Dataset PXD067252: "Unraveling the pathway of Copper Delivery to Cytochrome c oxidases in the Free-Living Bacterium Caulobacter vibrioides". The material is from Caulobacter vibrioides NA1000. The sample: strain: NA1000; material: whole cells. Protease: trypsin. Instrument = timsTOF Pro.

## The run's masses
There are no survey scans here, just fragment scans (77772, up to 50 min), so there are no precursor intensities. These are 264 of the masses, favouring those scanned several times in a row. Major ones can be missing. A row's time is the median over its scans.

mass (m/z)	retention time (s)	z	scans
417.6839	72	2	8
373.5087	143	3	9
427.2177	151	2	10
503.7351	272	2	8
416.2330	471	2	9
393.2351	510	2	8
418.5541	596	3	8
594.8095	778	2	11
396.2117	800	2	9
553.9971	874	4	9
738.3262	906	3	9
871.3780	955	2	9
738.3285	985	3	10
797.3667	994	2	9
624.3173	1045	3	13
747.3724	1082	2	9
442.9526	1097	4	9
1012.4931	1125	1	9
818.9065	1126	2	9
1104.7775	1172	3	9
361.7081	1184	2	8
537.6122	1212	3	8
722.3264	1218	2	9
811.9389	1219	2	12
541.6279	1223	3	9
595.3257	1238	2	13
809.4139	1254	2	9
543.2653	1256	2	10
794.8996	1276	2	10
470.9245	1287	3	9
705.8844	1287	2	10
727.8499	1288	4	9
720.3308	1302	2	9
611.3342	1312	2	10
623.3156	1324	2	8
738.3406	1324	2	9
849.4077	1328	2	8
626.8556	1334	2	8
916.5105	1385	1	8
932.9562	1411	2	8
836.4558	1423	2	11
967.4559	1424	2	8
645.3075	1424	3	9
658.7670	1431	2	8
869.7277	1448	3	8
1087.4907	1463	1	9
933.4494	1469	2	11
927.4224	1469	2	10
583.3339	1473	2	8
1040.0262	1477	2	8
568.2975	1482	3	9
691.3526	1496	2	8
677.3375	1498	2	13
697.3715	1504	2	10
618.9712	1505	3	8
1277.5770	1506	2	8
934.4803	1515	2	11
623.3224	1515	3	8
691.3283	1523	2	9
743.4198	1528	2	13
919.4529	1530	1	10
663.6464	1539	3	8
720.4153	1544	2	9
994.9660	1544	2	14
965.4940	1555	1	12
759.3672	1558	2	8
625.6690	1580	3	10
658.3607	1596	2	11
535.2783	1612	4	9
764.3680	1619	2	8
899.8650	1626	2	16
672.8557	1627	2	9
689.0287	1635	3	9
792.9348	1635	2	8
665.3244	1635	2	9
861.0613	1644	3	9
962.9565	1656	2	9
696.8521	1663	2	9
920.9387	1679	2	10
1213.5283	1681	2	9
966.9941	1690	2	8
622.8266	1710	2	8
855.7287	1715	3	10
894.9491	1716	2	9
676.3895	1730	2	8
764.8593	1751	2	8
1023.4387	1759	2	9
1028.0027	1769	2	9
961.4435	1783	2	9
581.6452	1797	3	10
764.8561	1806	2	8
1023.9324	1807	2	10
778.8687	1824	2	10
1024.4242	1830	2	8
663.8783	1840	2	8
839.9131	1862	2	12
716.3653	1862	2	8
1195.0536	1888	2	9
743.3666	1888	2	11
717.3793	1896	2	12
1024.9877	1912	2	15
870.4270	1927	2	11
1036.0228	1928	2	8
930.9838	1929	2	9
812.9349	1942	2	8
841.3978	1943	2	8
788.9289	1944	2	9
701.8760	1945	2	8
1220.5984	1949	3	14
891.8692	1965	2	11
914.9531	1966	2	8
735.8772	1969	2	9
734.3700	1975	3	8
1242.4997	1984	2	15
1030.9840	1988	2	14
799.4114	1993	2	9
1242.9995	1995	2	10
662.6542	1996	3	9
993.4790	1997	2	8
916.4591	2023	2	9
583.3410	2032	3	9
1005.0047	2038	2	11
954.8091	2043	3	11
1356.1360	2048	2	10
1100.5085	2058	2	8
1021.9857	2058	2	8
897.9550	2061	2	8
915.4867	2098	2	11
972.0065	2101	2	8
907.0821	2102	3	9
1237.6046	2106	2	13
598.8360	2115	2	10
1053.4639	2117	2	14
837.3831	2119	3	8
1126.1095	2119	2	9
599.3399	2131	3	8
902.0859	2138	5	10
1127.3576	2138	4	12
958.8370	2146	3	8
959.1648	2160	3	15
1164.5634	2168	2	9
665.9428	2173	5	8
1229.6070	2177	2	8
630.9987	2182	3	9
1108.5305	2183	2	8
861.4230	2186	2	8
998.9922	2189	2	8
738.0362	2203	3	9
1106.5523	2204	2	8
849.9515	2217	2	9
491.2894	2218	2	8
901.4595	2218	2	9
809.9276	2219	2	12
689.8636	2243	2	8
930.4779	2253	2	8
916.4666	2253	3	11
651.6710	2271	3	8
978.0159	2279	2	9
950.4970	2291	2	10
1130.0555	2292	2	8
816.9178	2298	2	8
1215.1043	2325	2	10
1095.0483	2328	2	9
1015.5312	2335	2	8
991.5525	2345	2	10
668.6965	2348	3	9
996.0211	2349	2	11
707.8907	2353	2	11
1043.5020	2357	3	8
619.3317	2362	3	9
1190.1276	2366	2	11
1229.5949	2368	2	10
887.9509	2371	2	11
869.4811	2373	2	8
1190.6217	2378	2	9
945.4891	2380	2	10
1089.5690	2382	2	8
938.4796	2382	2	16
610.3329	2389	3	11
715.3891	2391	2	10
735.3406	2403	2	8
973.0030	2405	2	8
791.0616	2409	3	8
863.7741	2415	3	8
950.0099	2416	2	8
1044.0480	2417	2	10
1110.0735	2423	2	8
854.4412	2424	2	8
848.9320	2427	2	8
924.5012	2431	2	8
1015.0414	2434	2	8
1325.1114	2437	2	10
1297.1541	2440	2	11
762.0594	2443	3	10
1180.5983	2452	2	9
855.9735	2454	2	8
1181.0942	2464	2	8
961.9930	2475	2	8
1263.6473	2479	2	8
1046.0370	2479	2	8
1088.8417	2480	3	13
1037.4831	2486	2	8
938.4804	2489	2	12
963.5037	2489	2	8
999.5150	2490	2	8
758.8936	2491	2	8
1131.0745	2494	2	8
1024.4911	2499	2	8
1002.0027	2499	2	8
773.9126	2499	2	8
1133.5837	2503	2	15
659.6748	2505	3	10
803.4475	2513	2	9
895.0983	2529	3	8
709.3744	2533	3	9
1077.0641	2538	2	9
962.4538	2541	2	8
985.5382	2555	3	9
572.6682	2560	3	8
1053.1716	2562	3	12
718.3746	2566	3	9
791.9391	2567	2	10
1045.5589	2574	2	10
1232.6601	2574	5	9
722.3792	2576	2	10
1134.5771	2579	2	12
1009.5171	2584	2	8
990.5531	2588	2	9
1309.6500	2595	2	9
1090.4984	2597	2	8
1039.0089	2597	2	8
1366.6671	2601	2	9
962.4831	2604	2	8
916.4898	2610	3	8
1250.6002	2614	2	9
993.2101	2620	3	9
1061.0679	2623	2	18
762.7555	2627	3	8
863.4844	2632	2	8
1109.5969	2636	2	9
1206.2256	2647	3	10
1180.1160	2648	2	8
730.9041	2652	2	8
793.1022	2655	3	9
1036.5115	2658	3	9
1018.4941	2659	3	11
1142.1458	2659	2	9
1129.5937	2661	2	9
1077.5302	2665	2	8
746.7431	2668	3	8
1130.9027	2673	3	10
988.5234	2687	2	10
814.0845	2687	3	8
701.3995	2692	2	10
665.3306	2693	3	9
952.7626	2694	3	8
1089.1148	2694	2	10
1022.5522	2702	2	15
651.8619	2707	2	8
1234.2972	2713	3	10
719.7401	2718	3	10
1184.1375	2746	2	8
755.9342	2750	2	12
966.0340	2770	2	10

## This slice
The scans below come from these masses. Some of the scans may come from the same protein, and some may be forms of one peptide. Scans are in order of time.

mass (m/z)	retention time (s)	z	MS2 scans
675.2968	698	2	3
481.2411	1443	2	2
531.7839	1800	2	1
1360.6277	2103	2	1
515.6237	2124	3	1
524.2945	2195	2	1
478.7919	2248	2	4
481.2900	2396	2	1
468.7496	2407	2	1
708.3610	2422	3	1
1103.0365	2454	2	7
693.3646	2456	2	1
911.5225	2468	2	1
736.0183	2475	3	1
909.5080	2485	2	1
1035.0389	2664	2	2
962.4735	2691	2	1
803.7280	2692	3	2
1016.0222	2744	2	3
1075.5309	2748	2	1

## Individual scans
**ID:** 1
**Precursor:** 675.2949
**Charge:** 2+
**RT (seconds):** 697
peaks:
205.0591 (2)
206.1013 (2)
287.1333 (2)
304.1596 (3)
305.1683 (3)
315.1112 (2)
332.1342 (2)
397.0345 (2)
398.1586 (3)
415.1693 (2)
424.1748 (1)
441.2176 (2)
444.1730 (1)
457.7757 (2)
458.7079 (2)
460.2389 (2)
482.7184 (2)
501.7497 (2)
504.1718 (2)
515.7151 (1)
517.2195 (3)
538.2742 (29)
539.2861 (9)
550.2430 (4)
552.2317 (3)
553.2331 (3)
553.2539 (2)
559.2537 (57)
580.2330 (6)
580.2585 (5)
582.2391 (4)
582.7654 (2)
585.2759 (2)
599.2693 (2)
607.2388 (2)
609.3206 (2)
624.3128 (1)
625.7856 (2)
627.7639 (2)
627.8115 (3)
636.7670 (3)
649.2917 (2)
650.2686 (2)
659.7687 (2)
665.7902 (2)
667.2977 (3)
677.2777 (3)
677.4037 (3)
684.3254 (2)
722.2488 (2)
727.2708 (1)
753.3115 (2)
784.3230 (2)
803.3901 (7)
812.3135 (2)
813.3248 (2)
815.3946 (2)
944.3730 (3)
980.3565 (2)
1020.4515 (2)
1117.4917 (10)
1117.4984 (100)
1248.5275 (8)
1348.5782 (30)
Peak labels: 287.1333 is y2-NH3 | 304.1596 is y2 | 315.1112 is internal PGC[Carbamidomethyl] | 441.2176 is y3 | 538.2742 is y4 | 550.2430 is y9-H2O++ | 559.2537 is y9++ | 580.2330 is internal PGC[Carbamidomethyl]QH | 677.2777 is internal PGC[Carbamidomethyl]QHP | 784.3230 is a7 | 803.3901 is y6 | 812.3135 is b7 | 1020.4515 is y8 | 1117.4984 is y9 | 1248.5275 is y10
Sequences that fit: {"TMPGC[Carbamidomethyl]QHPHER": 0.99}

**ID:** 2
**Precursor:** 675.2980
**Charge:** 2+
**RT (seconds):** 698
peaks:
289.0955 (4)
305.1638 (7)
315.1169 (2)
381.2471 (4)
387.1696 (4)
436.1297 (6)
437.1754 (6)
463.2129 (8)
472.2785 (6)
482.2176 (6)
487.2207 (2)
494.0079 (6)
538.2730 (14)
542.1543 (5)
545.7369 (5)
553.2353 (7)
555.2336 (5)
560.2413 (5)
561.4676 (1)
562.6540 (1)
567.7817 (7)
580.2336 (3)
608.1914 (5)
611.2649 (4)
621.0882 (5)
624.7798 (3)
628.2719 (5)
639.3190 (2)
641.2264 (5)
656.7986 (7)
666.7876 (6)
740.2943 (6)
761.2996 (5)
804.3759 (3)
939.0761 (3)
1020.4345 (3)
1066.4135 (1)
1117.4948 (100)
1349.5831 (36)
The same precursor as scan 1 and at about the same time. The peaks in common include scan 1's y4, y8 and y9.
Peak labels: 289.0955 is internal C[Carbamidomethyl]Q | 387.1696 is b4 | 482.2176 is y7++ | 538.2730 is y4 | 580.2336 is internal PGC[Carbamidomethyl]QH | 624.7798 is y10++ | 666.7876 is p-NH3++ | 1020.4345 is y8 | 1117.4948 is y9 | 1349.5831 is p
Sequences that fit: {"TMPGC[Carbamidomethyl]QHPHER": 0.99}

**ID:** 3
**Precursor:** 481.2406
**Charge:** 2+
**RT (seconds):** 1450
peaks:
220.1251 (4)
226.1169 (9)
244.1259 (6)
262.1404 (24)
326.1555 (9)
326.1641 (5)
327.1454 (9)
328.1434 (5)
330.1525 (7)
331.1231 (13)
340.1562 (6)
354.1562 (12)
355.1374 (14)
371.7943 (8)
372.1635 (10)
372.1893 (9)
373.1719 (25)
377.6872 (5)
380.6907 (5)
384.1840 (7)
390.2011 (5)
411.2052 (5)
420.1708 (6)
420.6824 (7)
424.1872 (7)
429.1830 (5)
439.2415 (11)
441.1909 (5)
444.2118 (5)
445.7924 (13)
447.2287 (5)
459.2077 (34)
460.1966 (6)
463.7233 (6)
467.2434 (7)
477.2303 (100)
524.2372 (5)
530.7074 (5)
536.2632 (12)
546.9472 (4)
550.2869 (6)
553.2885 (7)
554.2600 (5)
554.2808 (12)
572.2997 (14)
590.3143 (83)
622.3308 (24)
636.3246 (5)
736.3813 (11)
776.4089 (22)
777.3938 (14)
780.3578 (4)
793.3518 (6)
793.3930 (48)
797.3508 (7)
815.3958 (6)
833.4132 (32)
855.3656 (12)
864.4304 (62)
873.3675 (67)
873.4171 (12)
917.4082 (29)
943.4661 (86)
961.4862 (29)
Peak labels: 244.1259 is y2-H2O | 262.1404 is y2 | 331.1231 is internal SQD | 354.1562 is b3-H2O | 355.1374 is b3-NH3 | 372.1635 is b3 | 372.1893 is y3-H2O | 373.1719 is y3-NH3 | 390.2011 is y3 | 444.2118 is internal LSQD | 460.1966 is y4-NH3 | 467.2434 is b4-H2O | 477.2303 is y4 | 554.2808 is b5-H2O | 572.2997 is y5-H2O | 590.3143 is y5 | 797.3508 is b7-H2O | 815.3958 is y7-H2O | 833.4132 is y7
Sequences that fit: {"QGWLSQDK": 0.99}

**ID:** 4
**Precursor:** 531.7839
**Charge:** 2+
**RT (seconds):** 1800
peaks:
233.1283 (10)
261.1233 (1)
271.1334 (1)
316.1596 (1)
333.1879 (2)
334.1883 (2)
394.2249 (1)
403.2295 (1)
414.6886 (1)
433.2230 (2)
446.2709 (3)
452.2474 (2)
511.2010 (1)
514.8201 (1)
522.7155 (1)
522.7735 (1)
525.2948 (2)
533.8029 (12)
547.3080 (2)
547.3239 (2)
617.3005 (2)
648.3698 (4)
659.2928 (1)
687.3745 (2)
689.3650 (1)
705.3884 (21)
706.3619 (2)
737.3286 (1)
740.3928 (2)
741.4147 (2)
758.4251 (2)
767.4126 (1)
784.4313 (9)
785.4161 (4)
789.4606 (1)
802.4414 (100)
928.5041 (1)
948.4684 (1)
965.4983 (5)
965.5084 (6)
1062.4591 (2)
Peak labels: 233.1283 is a2 | 261.1233 is b2 | 316.1596 is y3-NH3 | 333.1879 is y3 | 446.2709 is y4 | 522.7735 is p-H2O++ | 547.3239 is y5 | 617.3005 is b6 | 648.3698 is y6 | 687.3745 is y7-H2O | 705.3884 is y7 | 784.4313 is y8-H2O | 785.4161 is y8-NH3 | 802.4414 is y8 | 948.4684 is y9-NH3 | 965.5084 is y9
Sequences that fit: {"PYPGTTLGTR": 0.99}

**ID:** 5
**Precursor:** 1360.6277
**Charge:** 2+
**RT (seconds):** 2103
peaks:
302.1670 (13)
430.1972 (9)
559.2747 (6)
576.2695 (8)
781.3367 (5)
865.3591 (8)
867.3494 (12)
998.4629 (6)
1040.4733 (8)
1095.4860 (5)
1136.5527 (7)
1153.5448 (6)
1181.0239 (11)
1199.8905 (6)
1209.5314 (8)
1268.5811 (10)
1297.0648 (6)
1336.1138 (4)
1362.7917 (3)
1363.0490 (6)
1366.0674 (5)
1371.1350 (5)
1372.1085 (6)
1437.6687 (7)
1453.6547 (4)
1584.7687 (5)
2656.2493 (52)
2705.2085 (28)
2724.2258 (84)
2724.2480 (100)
Peak labels: nothing assigned
Sequences that fit: unassigned

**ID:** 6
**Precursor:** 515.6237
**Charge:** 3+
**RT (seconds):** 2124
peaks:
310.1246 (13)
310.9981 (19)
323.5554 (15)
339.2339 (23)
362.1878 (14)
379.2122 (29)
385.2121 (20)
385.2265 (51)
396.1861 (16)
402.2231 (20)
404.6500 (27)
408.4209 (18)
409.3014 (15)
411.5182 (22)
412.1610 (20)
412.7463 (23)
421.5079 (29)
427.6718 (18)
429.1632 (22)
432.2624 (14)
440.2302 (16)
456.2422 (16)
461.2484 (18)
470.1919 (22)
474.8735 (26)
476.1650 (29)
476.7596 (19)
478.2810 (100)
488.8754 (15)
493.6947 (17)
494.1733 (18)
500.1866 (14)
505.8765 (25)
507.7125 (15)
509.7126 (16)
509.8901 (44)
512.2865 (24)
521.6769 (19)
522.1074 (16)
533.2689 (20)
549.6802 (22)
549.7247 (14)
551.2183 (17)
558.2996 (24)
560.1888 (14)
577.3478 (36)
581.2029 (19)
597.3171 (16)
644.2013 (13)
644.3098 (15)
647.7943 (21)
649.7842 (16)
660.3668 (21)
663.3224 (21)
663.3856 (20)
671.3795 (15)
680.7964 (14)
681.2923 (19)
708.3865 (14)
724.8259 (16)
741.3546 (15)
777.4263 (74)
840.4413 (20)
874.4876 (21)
Peak labels: 362.1878 is y3-NH3 | 379.2122 is y3 | 385.2121 is internal EVVG | 461.2484 is b4 | 478.2810 is y4 | 558.2996 is b5 | 577.3478 is y5 | 671.3795 is b6 | 777.4263 is y7 | 874.4876 is y8
Sequences that fit: {"FGQKPLPAEVVGFR": 0.99}

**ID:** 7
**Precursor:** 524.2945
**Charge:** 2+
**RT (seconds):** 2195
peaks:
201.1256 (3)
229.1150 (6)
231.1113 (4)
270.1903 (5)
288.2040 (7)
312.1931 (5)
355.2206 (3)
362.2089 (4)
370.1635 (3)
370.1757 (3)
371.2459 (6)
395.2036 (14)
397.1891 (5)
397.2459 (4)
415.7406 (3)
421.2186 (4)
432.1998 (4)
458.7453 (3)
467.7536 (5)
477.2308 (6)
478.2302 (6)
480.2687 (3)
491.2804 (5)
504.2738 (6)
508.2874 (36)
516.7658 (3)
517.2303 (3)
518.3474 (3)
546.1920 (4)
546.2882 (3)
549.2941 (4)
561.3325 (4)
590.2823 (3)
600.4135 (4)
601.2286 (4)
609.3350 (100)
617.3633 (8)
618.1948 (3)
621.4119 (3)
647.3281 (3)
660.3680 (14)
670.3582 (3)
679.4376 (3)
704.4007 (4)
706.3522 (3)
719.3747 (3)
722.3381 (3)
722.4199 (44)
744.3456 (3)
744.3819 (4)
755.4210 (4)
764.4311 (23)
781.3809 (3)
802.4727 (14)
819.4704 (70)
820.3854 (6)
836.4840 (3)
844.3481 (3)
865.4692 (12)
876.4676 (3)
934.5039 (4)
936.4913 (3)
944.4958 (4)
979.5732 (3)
Peak labels: 201.1256 is a2 | 229.1150 is b2 | 312.1931 is internal PLT | 395.2036 is y3 | 458.7453 is y8-H2O++ | 467.7536 is y8++ | 508.2874 is y4 | 609.3350 is y5 | 722.4199 is y6 | 819.4704 is y7 | 934.5039 is y8
Sequences that fit: {"IDPLTIYGR": 0.99}

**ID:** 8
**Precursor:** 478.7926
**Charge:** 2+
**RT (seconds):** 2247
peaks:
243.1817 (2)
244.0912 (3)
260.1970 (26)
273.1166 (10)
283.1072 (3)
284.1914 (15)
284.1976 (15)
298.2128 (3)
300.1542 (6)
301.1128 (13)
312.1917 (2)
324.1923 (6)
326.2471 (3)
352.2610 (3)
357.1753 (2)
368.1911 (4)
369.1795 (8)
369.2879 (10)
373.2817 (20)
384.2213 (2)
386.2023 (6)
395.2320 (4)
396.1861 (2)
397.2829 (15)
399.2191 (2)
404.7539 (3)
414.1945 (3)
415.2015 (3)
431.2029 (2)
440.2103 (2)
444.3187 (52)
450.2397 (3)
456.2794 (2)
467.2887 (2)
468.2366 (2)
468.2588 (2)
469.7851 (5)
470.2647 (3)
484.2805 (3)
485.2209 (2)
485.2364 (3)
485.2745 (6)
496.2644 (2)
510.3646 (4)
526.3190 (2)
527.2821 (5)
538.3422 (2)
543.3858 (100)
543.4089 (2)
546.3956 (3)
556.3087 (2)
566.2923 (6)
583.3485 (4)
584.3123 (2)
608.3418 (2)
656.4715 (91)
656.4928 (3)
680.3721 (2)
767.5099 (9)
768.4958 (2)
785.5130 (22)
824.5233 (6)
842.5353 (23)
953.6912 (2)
Peak labels: 244.0912 is internal GGE | 260.1970 is y2 | 283.1072 is b4-H2O | 284.1976 is internal IVA | 298.2128 is internal ALL | 300.1542 is internal GEI | 301.1128 is b4 | 357.1753 is internal GGEI | 373.2817 is y3 | 386.2023 is a5 | 396.1861 is b5-H2O | 397.2829 is internal IVAL | 414.1945 is b5 | 444.3187 is y4 | 469.7851 is p-H2O++ | 543.3858 is y5 | 566.2923 is b7-H2O | 656.4715 is y6 | 767.5099 is y7-H2O | 785.5130 is y7 | 824.5233 is y8-H2O | 842.5353 is y8
Sequences that fit: {"GGGEIVALLK": 0.99}

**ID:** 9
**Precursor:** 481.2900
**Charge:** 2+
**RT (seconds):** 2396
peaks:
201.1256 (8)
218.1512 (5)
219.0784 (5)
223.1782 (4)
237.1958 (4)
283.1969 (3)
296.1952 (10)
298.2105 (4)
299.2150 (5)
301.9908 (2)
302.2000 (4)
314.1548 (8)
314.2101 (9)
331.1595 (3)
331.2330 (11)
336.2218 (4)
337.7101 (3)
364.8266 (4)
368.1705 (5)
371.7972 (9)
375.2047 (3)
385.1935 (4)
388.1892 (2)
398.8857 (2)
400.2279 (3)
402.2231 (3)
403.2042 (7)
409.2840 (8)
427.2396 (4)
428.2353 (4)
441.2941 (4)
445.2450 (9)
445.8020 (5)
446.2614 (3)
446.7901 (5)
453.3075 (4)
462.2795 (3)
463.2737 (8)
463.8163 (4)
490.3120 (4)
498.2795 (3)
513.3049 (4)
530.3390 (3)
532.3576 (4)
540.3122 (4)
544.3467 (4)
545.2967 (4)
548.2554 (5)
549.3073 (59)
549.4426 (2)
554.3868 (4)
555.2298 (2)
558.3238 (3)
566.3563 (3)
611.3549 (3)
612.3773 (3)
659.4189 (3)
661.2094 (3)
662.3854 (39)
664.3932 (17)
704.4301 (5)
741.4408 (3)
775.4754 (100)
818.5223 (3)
Peak labels: 201.1256 is y2-NH3 | 218.1512 is y2 | 219.0784 is internal SM | 314.2101 is y3-NH3 | 331.2330 is y3 | 403.2042 is internal SMLA | 445.2450 is y4-NH3 | 462.2795 is y4 | 549.3073 is y5 | 662.3854 is y6 | 775.4754 is y7
Sequences that fit: {"SVLLSMLAK": 0.99}

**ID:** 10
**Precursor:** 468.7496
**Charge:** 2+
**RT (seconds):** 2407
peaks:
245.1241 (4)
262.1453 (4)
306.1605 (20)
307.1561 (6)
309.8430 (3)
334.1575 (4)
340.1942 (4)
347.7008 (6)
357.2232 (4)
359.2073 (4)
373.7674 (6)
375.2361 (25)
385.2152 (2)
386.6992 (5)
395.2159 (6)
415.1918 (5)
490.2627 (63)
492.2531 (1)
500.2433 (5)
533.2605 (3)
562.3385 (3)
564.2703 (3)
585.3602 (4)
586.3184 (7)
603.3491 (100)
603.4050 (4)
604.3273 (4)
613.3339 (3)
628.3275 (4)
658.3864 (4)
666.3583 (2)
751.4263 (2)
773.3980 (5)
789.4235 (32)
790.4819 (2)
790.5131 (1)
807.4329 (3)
Peak labels: 245.1241 is y2-NH3 | 306.1605 is a2 | 334.1575 is b2 | 357.2232 is y3-H2O | 375.2361 is y3 | 386.6992 is y6-NH3++ | 395.2159 is y6++ | 490.2627 is y4 | 586.3184 is y5-NH3 | 603.3491 is y5 | 789.4235 is y6
Sequences that fit: {"FWLDISR": 0.99}

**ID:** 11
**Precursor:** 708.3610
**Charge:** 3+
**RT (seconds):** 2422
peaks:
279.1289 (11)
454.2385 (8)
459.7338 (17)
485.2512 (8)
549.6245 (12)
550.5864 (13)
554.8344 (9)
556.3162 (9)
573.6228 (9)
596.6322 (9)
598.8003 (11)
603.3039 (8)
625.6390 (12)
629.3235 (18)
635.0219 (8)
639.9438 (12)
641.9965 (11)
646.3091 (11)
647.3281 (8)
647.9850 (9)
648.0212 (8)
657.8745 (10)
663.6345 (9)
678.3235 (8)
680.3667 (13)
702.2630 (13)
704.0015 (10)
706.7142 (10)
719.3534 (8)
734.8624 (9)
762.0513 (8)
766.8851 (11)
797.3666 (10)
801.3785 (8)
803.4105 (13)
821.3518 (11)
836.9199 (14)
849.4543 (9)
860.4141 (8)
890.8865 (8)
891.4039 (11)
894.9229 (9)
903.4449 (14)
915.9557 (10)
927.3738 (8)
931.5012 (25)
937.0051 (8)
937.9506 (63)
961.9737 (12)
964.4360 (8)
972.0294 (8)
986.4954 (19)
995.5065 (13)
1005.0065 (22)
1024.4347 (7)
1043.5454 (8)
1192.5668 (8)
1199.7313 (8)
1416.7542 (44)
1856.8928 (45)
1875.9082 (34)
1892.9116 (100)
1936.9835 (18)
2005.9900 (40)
Peak labels: 646.3091 is b12++ | 894.9229 is b17-NH3++ | 903.4449 is b17++ | 931.5012 is b9 | 937.9506 is b18-H2O++ | 1192.5668 is y11 | 1875.9082 is b18-NH3 | 1892.9116 is b18 | 1936.9835 is y18 | 2005.9900 is b19
Sequences that fit: {"SVESVKGLMEAC[Carbamidomethyl]KAIDSSLV": 0.90}

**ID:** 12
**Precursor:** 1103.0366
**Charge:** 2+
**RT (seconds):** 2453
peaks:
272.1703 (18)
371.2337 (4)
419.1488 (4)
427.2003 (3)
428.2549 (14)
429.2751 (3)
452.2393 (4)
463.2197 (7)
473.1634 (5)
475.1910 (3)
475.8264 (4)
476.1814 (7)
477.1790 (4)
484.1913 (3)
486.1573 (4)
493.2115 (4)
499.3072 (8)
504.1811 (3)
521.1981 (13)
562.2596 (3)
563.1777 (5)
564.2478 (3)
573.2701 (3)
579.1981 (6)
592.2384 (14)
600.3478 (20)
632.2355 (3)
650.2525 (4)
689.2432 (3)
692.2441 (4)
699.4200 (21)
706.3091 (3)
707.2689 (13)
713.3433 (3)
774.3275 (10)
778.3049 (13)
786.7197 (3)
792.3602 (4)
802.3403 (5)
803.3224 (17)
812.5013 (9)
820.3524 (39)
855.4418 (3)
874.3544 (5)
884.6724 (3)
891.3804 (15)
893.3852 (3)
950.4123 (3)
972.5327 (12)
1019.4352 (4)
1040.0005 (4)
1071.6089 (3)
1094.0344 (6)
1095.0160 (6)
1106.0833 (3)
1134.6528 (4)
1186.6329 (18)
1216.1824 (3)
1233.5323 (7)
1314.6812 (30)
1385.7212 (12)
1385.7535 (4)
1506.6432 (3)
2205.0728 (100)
Peak labels: 272.1703 is y2 | 371.2337 is y3 | 428.2549 is y4 | 463.2197 is internal YADI | 499.3072 is y5 | 504.1811 is b5-NH3 | 521.1981 is b5 | 592.2384 is b6 | 600.3478 is y6 | 689.2432 is b7-H2O | 699.4200 is y7 | 707.2689 is b7 | 802.3403 is b8-H2O | 803.3224 is b8-NH3 | 812.5013 is y8 | 820.3524 is b8 | 874.3544 is b9-NH3 | 891.3804 is b9 | 972.5327 is y9 | 1019.4352 is b11 | 1071.6089 is y10 | 1094.0344 is p-H2O++ | 1186.6329 is y11 | 1233.5323 is b13 | 1314.6812 is y13 | 1385.7212 is y14 | 1506.6432 is b15 | 2205.0728 is p
Sequences that fit: {"GANDYADIAGADVC[Carbamidomethyl]IVTAGVPR": 0.99}

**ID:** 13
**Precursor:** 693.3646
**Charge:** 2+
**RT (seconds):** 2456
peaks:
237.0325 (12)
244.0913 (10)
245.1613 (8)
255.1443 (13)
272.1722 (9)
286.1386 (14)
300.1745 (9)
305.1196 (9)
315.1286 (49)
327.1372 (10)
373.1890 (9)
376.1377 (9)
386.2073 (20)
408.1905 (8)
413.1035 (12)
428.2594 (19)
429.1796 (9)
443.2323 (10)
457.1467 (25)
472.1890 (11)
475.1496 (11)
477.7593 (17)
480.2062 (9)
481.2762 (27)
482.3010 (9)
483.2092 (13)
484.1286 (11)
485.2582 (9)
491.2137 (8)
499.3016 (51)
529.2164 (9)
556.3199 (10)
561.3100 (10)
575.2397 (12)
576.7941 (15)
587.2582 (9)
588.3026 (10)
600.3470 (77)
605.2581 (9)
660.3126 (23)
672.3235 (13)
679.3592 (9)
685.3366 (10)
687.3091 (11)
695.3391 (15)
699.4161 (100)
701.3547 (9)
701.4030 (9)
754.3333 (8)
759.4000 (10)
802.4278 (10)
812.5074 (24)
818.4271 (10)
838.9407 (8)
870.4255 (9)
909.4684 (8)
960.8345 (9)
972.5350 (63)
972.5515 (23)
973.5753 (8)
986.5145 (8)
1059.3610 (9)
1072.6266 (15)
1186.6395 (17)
Against scan 12, this peptide measures about 819.34 Da lighter. Shared peaks include that scan's y2, y4, y5, y6, y7, y8, y9 and y11. Shifted by that mass: scan 12's b15 to 687.3091 (b7 here).
Peak labels: 244.0913 is internal GAD | 255.1443 is y2-NH3 | 272.1722 is y2 | 286.1386 is internal ADV | 315.1286 is b4 | 373.1890 is internal VC[Carbamidomethyl]I | 428.2594 is y4 | 477.7593 is y9-H2O++ | 499.3016 is y5 | 600.3470 is y6 | 687.3091 is b7 | 699.4161 is y7 | 812.5074 is y8 | 972.5350 is y9 | 1186.6395 is y11
Sequences that fit: {"AGADVC[Carbamidomethyl]IVTAGVPR": 0.99}

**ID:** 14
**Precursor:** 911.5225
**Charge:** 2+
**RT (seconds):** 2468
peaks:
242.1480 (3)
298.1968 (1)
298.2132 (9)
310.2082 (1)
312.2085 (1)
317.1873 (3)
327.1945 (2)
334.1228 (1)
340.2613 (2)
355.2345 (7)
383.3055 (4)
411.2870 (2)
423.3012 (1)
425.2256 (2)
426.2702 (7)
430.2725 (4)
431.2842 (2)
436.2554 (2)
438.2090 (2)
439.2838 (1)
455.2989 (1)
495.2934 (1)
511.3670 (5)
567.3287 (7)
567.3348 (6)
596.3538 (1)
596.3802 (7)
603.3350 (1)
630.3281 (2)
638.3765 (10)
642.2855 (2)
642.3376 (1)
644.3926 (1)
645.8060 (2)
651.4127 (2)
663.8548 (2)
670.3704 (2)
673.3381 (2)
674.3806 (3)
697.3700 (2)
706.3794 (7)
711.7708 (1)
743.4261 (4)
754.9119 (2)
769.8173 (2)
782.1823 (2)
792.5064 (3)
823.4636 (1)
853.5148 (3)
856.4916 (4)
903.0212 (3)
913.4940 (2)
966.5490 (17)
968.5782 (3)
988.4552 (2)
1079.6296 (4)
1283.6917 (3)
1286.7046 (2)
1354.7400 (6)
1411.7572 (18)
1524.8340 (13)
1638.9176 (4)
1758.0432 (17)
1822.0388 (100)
Peak labels: 242.1480 is internal IGA | 298.2132 is b3 | 317.1873 is y3 | 355.2345 is internal ALIG | 430.2725 is y4 | 567.3348 is y5 | 596.3802 is b7 | 638.3765 is y6 | 642.3376 is y13++ | 674.3806 is y15-CH4SO++ | 697.3700 is y15-H2O++ | 706.3794 is y15++ | 743.4261 is b8 | 856.4916 is b9 | 903.0212 is p-NH3++ | 966.5490 is y10 | 1079.6296 is y11 | 1283.6917 is y13 | 1354.7400 is y14 | 1411.7572 is y15 | 1524.8340 is y16 | 1822.0388 is p
Sequences that fit: {"IALIGAGM[Oxidation]IGGTLAHIAAR": 0.99}

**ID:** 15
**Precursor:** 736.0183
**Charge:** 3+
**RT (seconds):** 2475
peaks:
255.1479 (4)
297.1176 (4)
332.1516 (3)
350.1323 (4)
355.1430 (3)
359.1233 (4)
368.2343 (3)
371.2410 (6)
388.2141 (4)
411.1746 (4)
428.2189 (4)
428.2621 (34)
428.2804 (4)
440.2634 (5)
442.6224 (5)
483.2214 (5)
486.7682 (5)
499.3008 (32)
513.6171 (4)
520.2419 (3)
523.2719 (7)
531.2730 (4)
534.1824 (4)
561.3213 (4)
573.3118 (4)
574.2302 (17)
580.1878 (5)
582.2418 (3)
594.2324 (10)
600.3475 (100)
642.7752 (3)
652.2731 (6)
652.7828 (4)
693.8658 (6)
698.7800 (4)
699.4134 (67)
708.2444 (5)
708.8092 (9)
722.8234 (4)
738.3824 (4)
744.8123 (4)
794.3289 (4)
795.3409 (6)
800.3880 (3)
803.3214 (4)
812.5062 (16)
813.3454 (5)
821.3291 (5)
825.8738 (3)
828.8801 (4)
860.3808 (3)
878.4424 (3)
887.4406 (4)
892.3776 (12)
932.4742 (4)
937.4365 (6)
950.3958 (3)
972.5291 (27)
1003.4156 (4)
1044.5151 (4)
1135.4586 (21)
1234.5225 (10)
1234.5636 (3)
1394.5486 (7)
Compared with scan 12, this peptide measures about 0.97 Da heavier. The peaks in common include that scan's y3, y4, y5, y6, y7, y8 and y9. Shifted by that mass: that scan's b7 to 708.2444, b8 to 821.3291, b13 to 1234.5225.
Peak labels: 255.1479 is y2-NH3 | 350.1323 is internal DYA | 359.1233 is b4 | 371.2410 is y3 | 428.2621 is y4 | 486.7682 is y9++ | 499.3008 is y5 | 600.3475 is y6 | 699.4134 is y7 | 708.2444 is b7 | 803.3214 is b8-H2O | 812.5062 is y8 | 821.3291 is b8 | 892.3776 is b9 | 972.5291 is y9 | 1003.4156 is b11-NH3 | 1135.4586 is b12 | 1234.5225 is b13 | 1394.5486 is b14
Sequences that fit: {"GAN[Deamidated]DYADIAGADVC[Carbamidomethyl]IVTAGVPR": 0.90}

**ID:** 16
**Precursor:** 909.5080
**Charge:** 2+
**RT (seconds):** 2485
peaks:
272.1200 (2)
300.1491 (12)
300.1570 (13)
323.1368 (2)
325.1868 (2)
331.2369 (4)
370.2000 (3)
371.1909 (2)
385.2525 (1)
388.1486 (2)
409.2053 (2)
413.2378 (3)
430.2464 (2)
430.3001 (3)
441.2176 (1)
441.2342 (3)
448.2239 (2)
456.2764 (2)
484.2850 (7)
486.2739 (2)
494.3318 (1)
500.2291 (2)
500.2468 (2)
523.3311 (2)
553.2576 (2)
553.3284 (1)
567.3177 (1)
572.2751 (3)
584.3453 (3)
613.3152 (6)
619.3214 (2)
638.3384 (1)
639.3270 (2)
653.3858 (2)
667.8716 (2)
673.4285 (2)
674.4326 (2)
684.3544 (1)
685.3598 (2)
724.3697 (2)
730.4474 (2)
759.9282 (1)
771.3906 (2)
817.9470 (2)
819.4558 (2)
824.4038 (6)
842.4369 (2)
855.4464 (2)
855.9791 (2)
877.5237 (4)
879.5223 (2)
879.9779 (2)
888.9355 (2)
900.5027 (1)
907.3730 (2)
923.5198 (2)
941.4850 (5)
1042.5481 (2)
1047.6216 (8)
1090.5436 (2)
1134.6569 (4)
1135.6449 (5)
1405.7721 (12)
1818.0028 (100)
Peak labels: 300.1570 is b3 | 331.2369 is y3 | 413.2378 is b4 | 430.3001 is y4 | 448.2239 is internal FGKD | 484.2850 is b5 | 613.3152 is b6 | 667.8716 is y13++ | 673.4285 is y6 | 684.3544 is b7 | 730.4474 is y7 | 759.9282 is y15++ | 771.3906 is b8 | 824.4038 is b9-H2O | 842.4369 is b9 | 877.5237 is y8 | 900.5027 is p-H2O++ | 941.4850 is b10 | 1047.6216 is y10 | 1134.6569 is y11 | 1405.7721 is y14 | 1818.0028 is p
Sequences that fit: {"ALDIAEASAVFGKDVALK": 0.99}

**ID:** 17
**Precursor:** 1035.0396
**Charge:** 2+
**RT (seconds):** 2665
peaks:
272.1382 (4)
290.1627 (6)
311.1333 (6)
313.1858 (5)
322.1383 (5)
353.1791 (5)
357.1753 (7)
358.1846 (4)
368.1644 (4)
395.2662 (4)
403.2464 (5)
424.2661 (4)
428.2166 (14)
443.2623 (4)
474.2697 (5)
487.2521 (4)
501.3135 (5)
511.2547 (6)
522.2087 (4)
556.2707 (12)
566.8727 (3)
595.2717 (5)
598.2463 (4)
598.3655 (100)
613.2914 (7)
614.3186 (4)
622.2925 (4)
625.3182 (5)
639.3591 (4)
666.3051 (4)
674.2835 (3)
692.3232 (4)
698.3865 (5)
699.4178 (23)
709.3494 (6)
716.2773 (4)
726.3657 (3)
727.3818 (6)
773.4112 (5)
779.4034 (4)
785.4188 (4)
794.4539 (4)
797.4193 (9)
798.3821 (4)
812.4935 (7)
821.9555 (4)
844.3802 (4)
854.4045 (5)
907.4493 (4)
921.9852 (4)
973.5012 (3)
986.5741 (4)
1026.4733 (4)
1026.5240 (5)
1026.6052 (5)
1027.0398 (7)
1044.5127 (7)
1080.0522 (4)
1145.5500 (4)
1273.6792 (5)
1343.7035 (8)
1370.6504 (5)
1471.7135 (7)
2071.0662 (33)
Peak labels: 272.1382 is y2-NH3 | 357.1753 is b3 | 428.2166 is b4 | 501.3135 is y4 | 556.2707 is b5 | 595.2717 is b6-H2O | 598.3655 is y5 | 613.2914 is b6 | 698.3865 is a7 | 699.4178 is y6 | 709.3494 is b7-NH3 | 726.3657 is b7 | 779.4034 is b8-H2O | 797.4193 is b8 | 812.4935 is y7 | 1026.4733 is b10-NH3 | 1026.5240 is p-NH3++ | 1026.6052 is y9 | 1343.7035 is y12 | 1370.6504 is b13 | 1471.7135 is b14
Sequences that fit: {"LNEAQGLADMDVLTPVLNR": 0.99}

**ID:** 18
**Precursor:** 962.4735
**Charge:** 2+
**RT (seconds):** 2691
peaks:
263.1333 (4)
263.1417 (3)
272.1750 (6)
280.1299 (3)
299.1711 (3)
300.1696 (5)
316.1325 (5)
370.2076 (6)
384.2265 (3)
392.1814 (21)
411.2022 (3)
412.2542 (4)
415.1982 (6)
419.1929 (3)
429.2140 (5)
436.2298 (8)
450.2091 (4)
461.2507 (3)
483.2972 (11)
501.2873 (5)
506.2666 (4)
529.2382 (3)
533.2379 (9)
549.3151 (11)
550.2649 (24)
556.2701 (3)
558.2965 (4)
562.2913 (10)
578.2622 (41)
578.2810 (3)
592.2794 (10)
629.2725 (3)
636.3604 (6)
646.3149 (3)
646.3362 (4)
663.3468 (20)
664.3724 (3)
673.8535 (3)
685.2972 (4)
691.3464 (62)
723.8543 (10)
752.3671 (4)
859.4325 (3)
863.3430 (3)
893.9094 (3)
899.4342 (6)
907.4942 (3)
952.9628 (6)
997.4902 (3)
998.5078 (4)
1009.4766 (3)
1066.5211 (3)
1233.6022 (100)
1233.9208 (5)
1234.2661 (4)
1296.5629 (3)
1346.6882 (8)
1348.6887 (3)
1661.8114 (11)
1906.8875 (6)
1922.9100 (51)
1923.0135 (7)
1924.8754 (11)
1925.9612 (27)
Peak labels: 263.1417 is b2 | 272.1750 is internal WL-CO | 300.1696 is internal WL | 392.1814 is b3 | 411.2022 is internal EWL-H2O | 415.1982 is internal VEW | 429.2140 is internal EWL | 436.2298 is y3 | 549.3151 is y4 | 550.2649 is a4 | 578.2622 is b4 | 663.3468 is a5 | 673.8535 is y12++ | 691.3464 is b5 | 859.4325 is b7 | 1233.6022 is y11 | 1346.6882 is y12 | 1661.8114 is y14
Sequences that fit: {"YVEWLPAC[Carbamidomethyl]GEAVLFNR": 0.90}

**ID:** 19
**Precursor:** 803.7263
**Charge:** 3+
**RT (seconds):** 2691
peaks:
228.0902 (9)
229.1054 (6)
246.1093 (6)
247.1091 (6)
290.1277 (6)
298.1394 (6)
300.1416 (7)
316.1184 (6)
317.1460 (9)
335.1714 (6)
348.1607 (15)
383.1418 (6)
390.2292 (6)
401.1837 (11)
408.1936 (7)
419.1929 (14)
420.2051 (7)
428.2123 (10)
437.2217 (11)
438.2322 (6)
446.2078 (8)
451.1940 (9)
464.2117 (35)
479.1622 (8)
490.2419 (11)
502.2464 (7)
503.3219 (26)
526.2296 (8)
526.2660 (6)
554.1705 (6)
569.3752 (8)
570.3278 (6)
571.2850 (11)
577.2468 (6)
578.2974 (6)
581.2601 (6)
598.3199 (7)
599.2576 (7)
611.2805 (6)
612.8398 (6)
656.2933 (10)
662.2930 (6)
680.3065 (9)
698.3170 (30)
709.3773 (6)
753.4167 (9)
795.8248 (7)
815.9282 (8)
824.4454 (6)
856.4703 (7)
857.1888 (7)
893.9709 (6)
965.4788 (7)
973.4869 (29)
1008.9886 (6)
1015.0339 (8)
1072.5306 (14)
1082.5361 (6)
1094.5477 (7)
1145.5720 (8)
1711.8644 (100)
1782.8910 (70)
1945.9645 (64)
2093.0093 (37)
Peak labels: 246.1093 is b3 | 298.1394 is internal PAE | 317.1460 is b4 | 446.2078 is b5-H2O | 464.2117 is b5 | 503.3219 is y4 | 680.3065 is b7-H2O | 698.3170 is b7 | 753.4167 is y6 | 973.4869 is y18++ | 1072.5306 is y9 | 1082.5361 is y20++ | 1145.5720 is y22-H2O++ | 1711.8644 is y16 | 1782.8910 is y17 | 1945.9645 is y18 | 2093.0093 is y19
Sequences that fit: {"TGSAFYAPAESAIAM[Oxidation]ATSYLKDK": 0.90}

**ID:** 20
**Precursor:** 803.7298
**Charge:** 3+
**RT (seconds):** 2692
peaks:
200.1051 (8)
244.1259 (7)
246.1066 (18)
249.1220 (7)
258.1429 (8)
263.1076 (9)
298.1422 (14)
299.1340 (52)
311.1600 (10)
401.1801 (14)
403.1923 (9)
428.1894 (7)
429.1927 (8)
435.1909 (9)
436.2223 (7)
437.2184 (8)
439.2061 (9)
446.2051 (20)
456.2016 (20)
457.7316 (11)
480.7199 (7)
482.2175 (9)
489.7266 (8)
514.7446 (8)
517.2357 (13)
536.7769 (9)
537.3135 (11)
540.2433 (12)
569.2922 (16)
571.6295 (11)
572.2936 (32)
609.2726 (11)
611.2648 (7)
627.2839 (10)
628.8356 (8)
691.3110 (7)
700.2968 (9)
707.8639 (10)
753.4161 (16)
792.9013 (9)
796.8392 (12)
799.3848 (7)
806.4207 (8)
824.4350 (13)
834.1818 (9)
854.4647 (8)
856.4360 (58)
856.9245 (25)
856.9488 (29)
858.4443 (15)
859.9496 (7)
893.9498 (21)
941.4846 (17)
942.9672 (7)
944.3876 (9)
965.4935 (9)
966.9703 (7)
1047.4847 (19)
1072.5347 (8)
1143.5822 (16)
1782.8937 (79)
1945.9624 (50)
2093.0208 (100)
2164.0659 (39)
Same precursor as scan 19 and at about the same time. Recurring here: that scan's b3, y6, y9, y17, y18 and y19.
Peak labels: 244.1259 is y2-H2O | 246.1066 is b3 | 298.1422 is internal PAE | 299.1340 is b4-H2O | 446.2051 is b5-H2O | 536.7769 is y9++ | 569.2922 is internal PAESAI | 572.2936 is y10++ | 609.2726 is b6-H2O | 627.2839 is b6 | 628.8356 is y11++ | 707.8639 is y13++ | 753.4161 is y6 | 799.3848 is y15-NH3++ | 824.4350 is y16-CH4SO++ | 854.4647 is y7 | 856.4360 is y16++ | 1072.5347 is y9 | 1143.5822 is y10 | 1782.8937 is y17 | 1945.9624 is y18 | 2093.0208 is y19 | 2164.0659 is y20
Sequences that fit: {"TGSAFYAPAESAIAM[Oxidation]ATSYLKDK": 0.99}

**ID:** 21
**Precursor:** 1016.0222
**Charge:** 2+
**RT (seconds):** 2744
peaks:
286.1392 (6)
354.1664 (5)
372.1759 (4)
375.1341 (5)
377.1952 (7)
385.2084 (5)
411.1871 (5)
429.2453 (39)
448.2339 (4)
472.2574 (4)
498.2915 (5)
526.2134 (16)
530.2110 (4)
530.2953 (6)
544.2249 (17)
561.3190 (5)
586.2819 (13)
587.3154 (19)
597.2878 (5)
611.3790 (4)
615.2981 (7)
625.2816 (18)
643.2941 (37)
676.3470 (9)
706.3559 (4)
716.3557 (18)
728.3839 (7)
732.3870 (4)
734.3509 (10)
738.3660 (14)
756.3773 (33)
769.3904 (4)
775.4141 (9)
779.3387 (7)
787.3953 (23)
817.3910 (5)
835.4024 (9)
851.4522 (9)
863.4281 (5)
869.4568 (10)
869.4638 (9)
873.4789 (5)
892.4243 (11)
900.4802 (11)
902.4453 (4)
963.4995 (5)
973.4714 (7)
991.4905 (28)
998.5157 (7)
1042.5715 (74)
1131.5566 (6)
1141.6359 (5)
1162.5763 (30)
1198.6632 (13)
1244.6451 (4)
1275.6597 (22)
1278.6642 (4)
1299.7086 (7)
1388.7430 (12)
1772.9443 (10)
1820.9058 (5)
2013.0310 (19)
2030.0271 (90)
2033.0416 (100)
Peak labels: 286.1392 is internal LGD | 354.1664 is b3-H2O | 372.1759 is b3 | 385.2084 is internal LGDV | 411.1871 is b4-H2O | 429.2453 is y4 | 526.2134 is b5-H2O | 530.2953 is y5 | 544.2249 is b5 | 587.3154 is y6 | 615.2981 is a6 | 625.2816 is b6-H2O | 643.2941 is b6 | 716.3557 is y7 | 728.3839 is a7 | 738.3660 is b7-H2O | 756.3773 is b7 | 769.3904 is y8-H2O | 787.3953 is y8 | 851.4522 is b8-H2O | 869.4638 is b8 | 900.4802 is y9 | 998.5157 is b9-H2O | 1131.5566 is b10 | 1162.5763 is y11 | 1244.6451 is b11 | 1275.6597 is y12 | 1388.7430 is y13 | 1772.9443 is y17
Sequences that fit: {"EELGDVILFDIAEGTPQGK": 0.99}

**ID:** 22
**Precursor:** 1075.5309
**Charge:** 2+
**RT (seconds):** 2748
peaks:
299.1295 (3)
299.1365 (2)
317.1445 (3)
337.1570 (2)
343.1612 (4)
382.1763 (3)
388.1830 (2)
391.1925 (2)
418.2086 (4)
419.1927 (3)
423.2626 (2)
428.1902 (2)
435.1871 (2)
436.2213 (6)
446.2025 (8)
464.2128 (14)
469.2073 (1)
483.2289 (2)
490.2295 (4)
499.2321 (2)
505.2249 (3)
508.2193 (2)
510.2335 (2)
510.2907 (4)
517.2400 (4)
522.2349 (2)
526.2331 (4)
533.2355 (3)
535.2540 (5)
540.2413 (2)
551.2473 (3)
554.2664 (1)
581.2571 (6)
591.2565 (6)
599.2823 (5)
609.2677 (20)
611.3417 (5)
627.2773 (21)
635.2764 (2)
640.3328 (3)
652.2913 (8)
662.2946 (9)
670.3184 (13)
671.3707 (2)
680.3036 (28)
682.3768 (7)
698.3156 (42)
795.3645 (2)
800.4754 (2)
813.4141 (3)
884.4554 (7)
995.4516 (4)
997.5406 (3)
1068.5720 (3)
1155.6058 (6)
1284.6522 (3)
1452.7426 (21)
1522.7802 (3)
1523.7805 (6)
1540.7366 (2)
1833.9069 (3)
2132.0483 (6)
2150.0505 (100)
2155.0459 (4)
Compared with scan 19, the neutral mass is about 259.11 Da lighter. Recurring here: that scan's b4, b5 and b7. Shifted by that mass: scan 19's y9 to 813.4141 (y7 here), y16 to 1452.7426 (y14 here), y17 to 1523.7805 (y15 here), y19 to 1833.9069 (y17 here).
Peak labels: 299.1365 is b4-H2O | 317.1445 is b4 | 382.1763 is internal AFY | 423.2626 is y3 | 436.2213 is a5 | 446.2025 is b5-H2O | 464.2128 is b5 | 469.2073 is internal SAFY | 510.2907 is y4 | 599.2823 is a6 | 609.2677 is b6-H2O | 611.3417 is y5 | 627.2773 is b6 | 670.3184 is a7 | 680.3036 is b7-H2O | 682.3768 is y6 | 698.3156 is b7 | 795.3645 is b8 | 813.4141 is y7 | 884.4554 is y8 | 995.4516 is b10 | 997.5406 is y9 | 1068.5720 is y10 | 1155.6058 is y11 | 1284.6522 is y12 | 1452.7426 is y14 | 1523.7805 is y15 | 1833.9069 is y17 | 2150.0505 is p
Sequences that fit: {"TGSAFYAPAESAIAMATSYLK": 0.99}

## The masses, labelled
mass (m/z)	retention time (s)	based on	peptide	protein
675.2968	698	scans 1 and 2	TMPGC[Carbamidomethyl]QHPHER	fliI
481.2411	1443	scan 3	QGWLSQDK	mdh
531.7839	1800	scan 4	PYPGTTLGTR	DUF2199 domain-containing protein (A0A0H3CBZ4)
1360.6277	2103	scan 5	unassigned	-
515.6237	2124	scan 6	FGQKPLPAEVVGFR	fliI
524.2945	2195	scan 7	IDPLTIYGR	fliI
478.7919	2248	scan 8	GGGEIVALLK	mdh
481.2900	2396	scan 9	SVLLSMLAK	fliI
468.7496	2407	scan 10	FWLDISR	ppk2
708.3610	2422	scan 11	SVESVKGLMEAC[Carbamidomethyl]KAIDSSLV	mdh
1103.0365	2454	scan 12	GANDYADIAGADVC[Carbamidomethyl]IVTAGVPR	mdh
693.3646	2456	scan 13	AGADVC[Carbamidomethyl]IVTAGVPR	mdh
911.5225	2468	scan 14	IALIGAGM[Oxidation]IGGTLAHIAAR	mdh
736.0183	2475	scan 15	GAN[Deamidated]DYADIAGADVC[Carbamidomethyl]IVTAGVPR	mdh
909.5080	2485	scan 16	ALDIAEASAVFGKDVALK	mdh
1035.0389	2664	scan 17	LNEAQGLADMDVLTPVLNR	diguanylate cyclase (F5CR26)
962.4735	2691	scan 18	YVEWLPAC[Carbamidomethyl]GEAVLFNR	ppk2
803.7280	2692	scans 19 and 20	TGSAFYAPAESAIAM[Oxidation]ATSYLKDK	mdh
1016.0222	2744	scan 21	EELGDVILFDIAEGTPQGK	mdh
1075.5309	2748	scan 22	TGSAFYAPAESAIAMATSYLK	mdh

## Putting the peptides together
- Scans 1, 2, 6, 7 and 9: 4 peptides of Flagellum-specific ATP synthase (fliI, B8H363). These scans cover residues 11-19, 48-61, 171-179 and 362-372 of its 444 residues.
- Scans 3, 8, 11, 12, 13, 14, 15, 16, 19, 20, 21 and 22: 10 peptides of Malate dehydrogenase (mdh, B8GVT2). These scans cover residues 6-83, 200-207, 218-250 and 301-320 of its 320 residues.
- Scans 10 and 18: 2 peptides of ADP/GDP-polyphosphate phosphotransferase (ppk2, A0A0H3CBT8). These scans cover residues 81-96 and 140-146 of its 253 residues.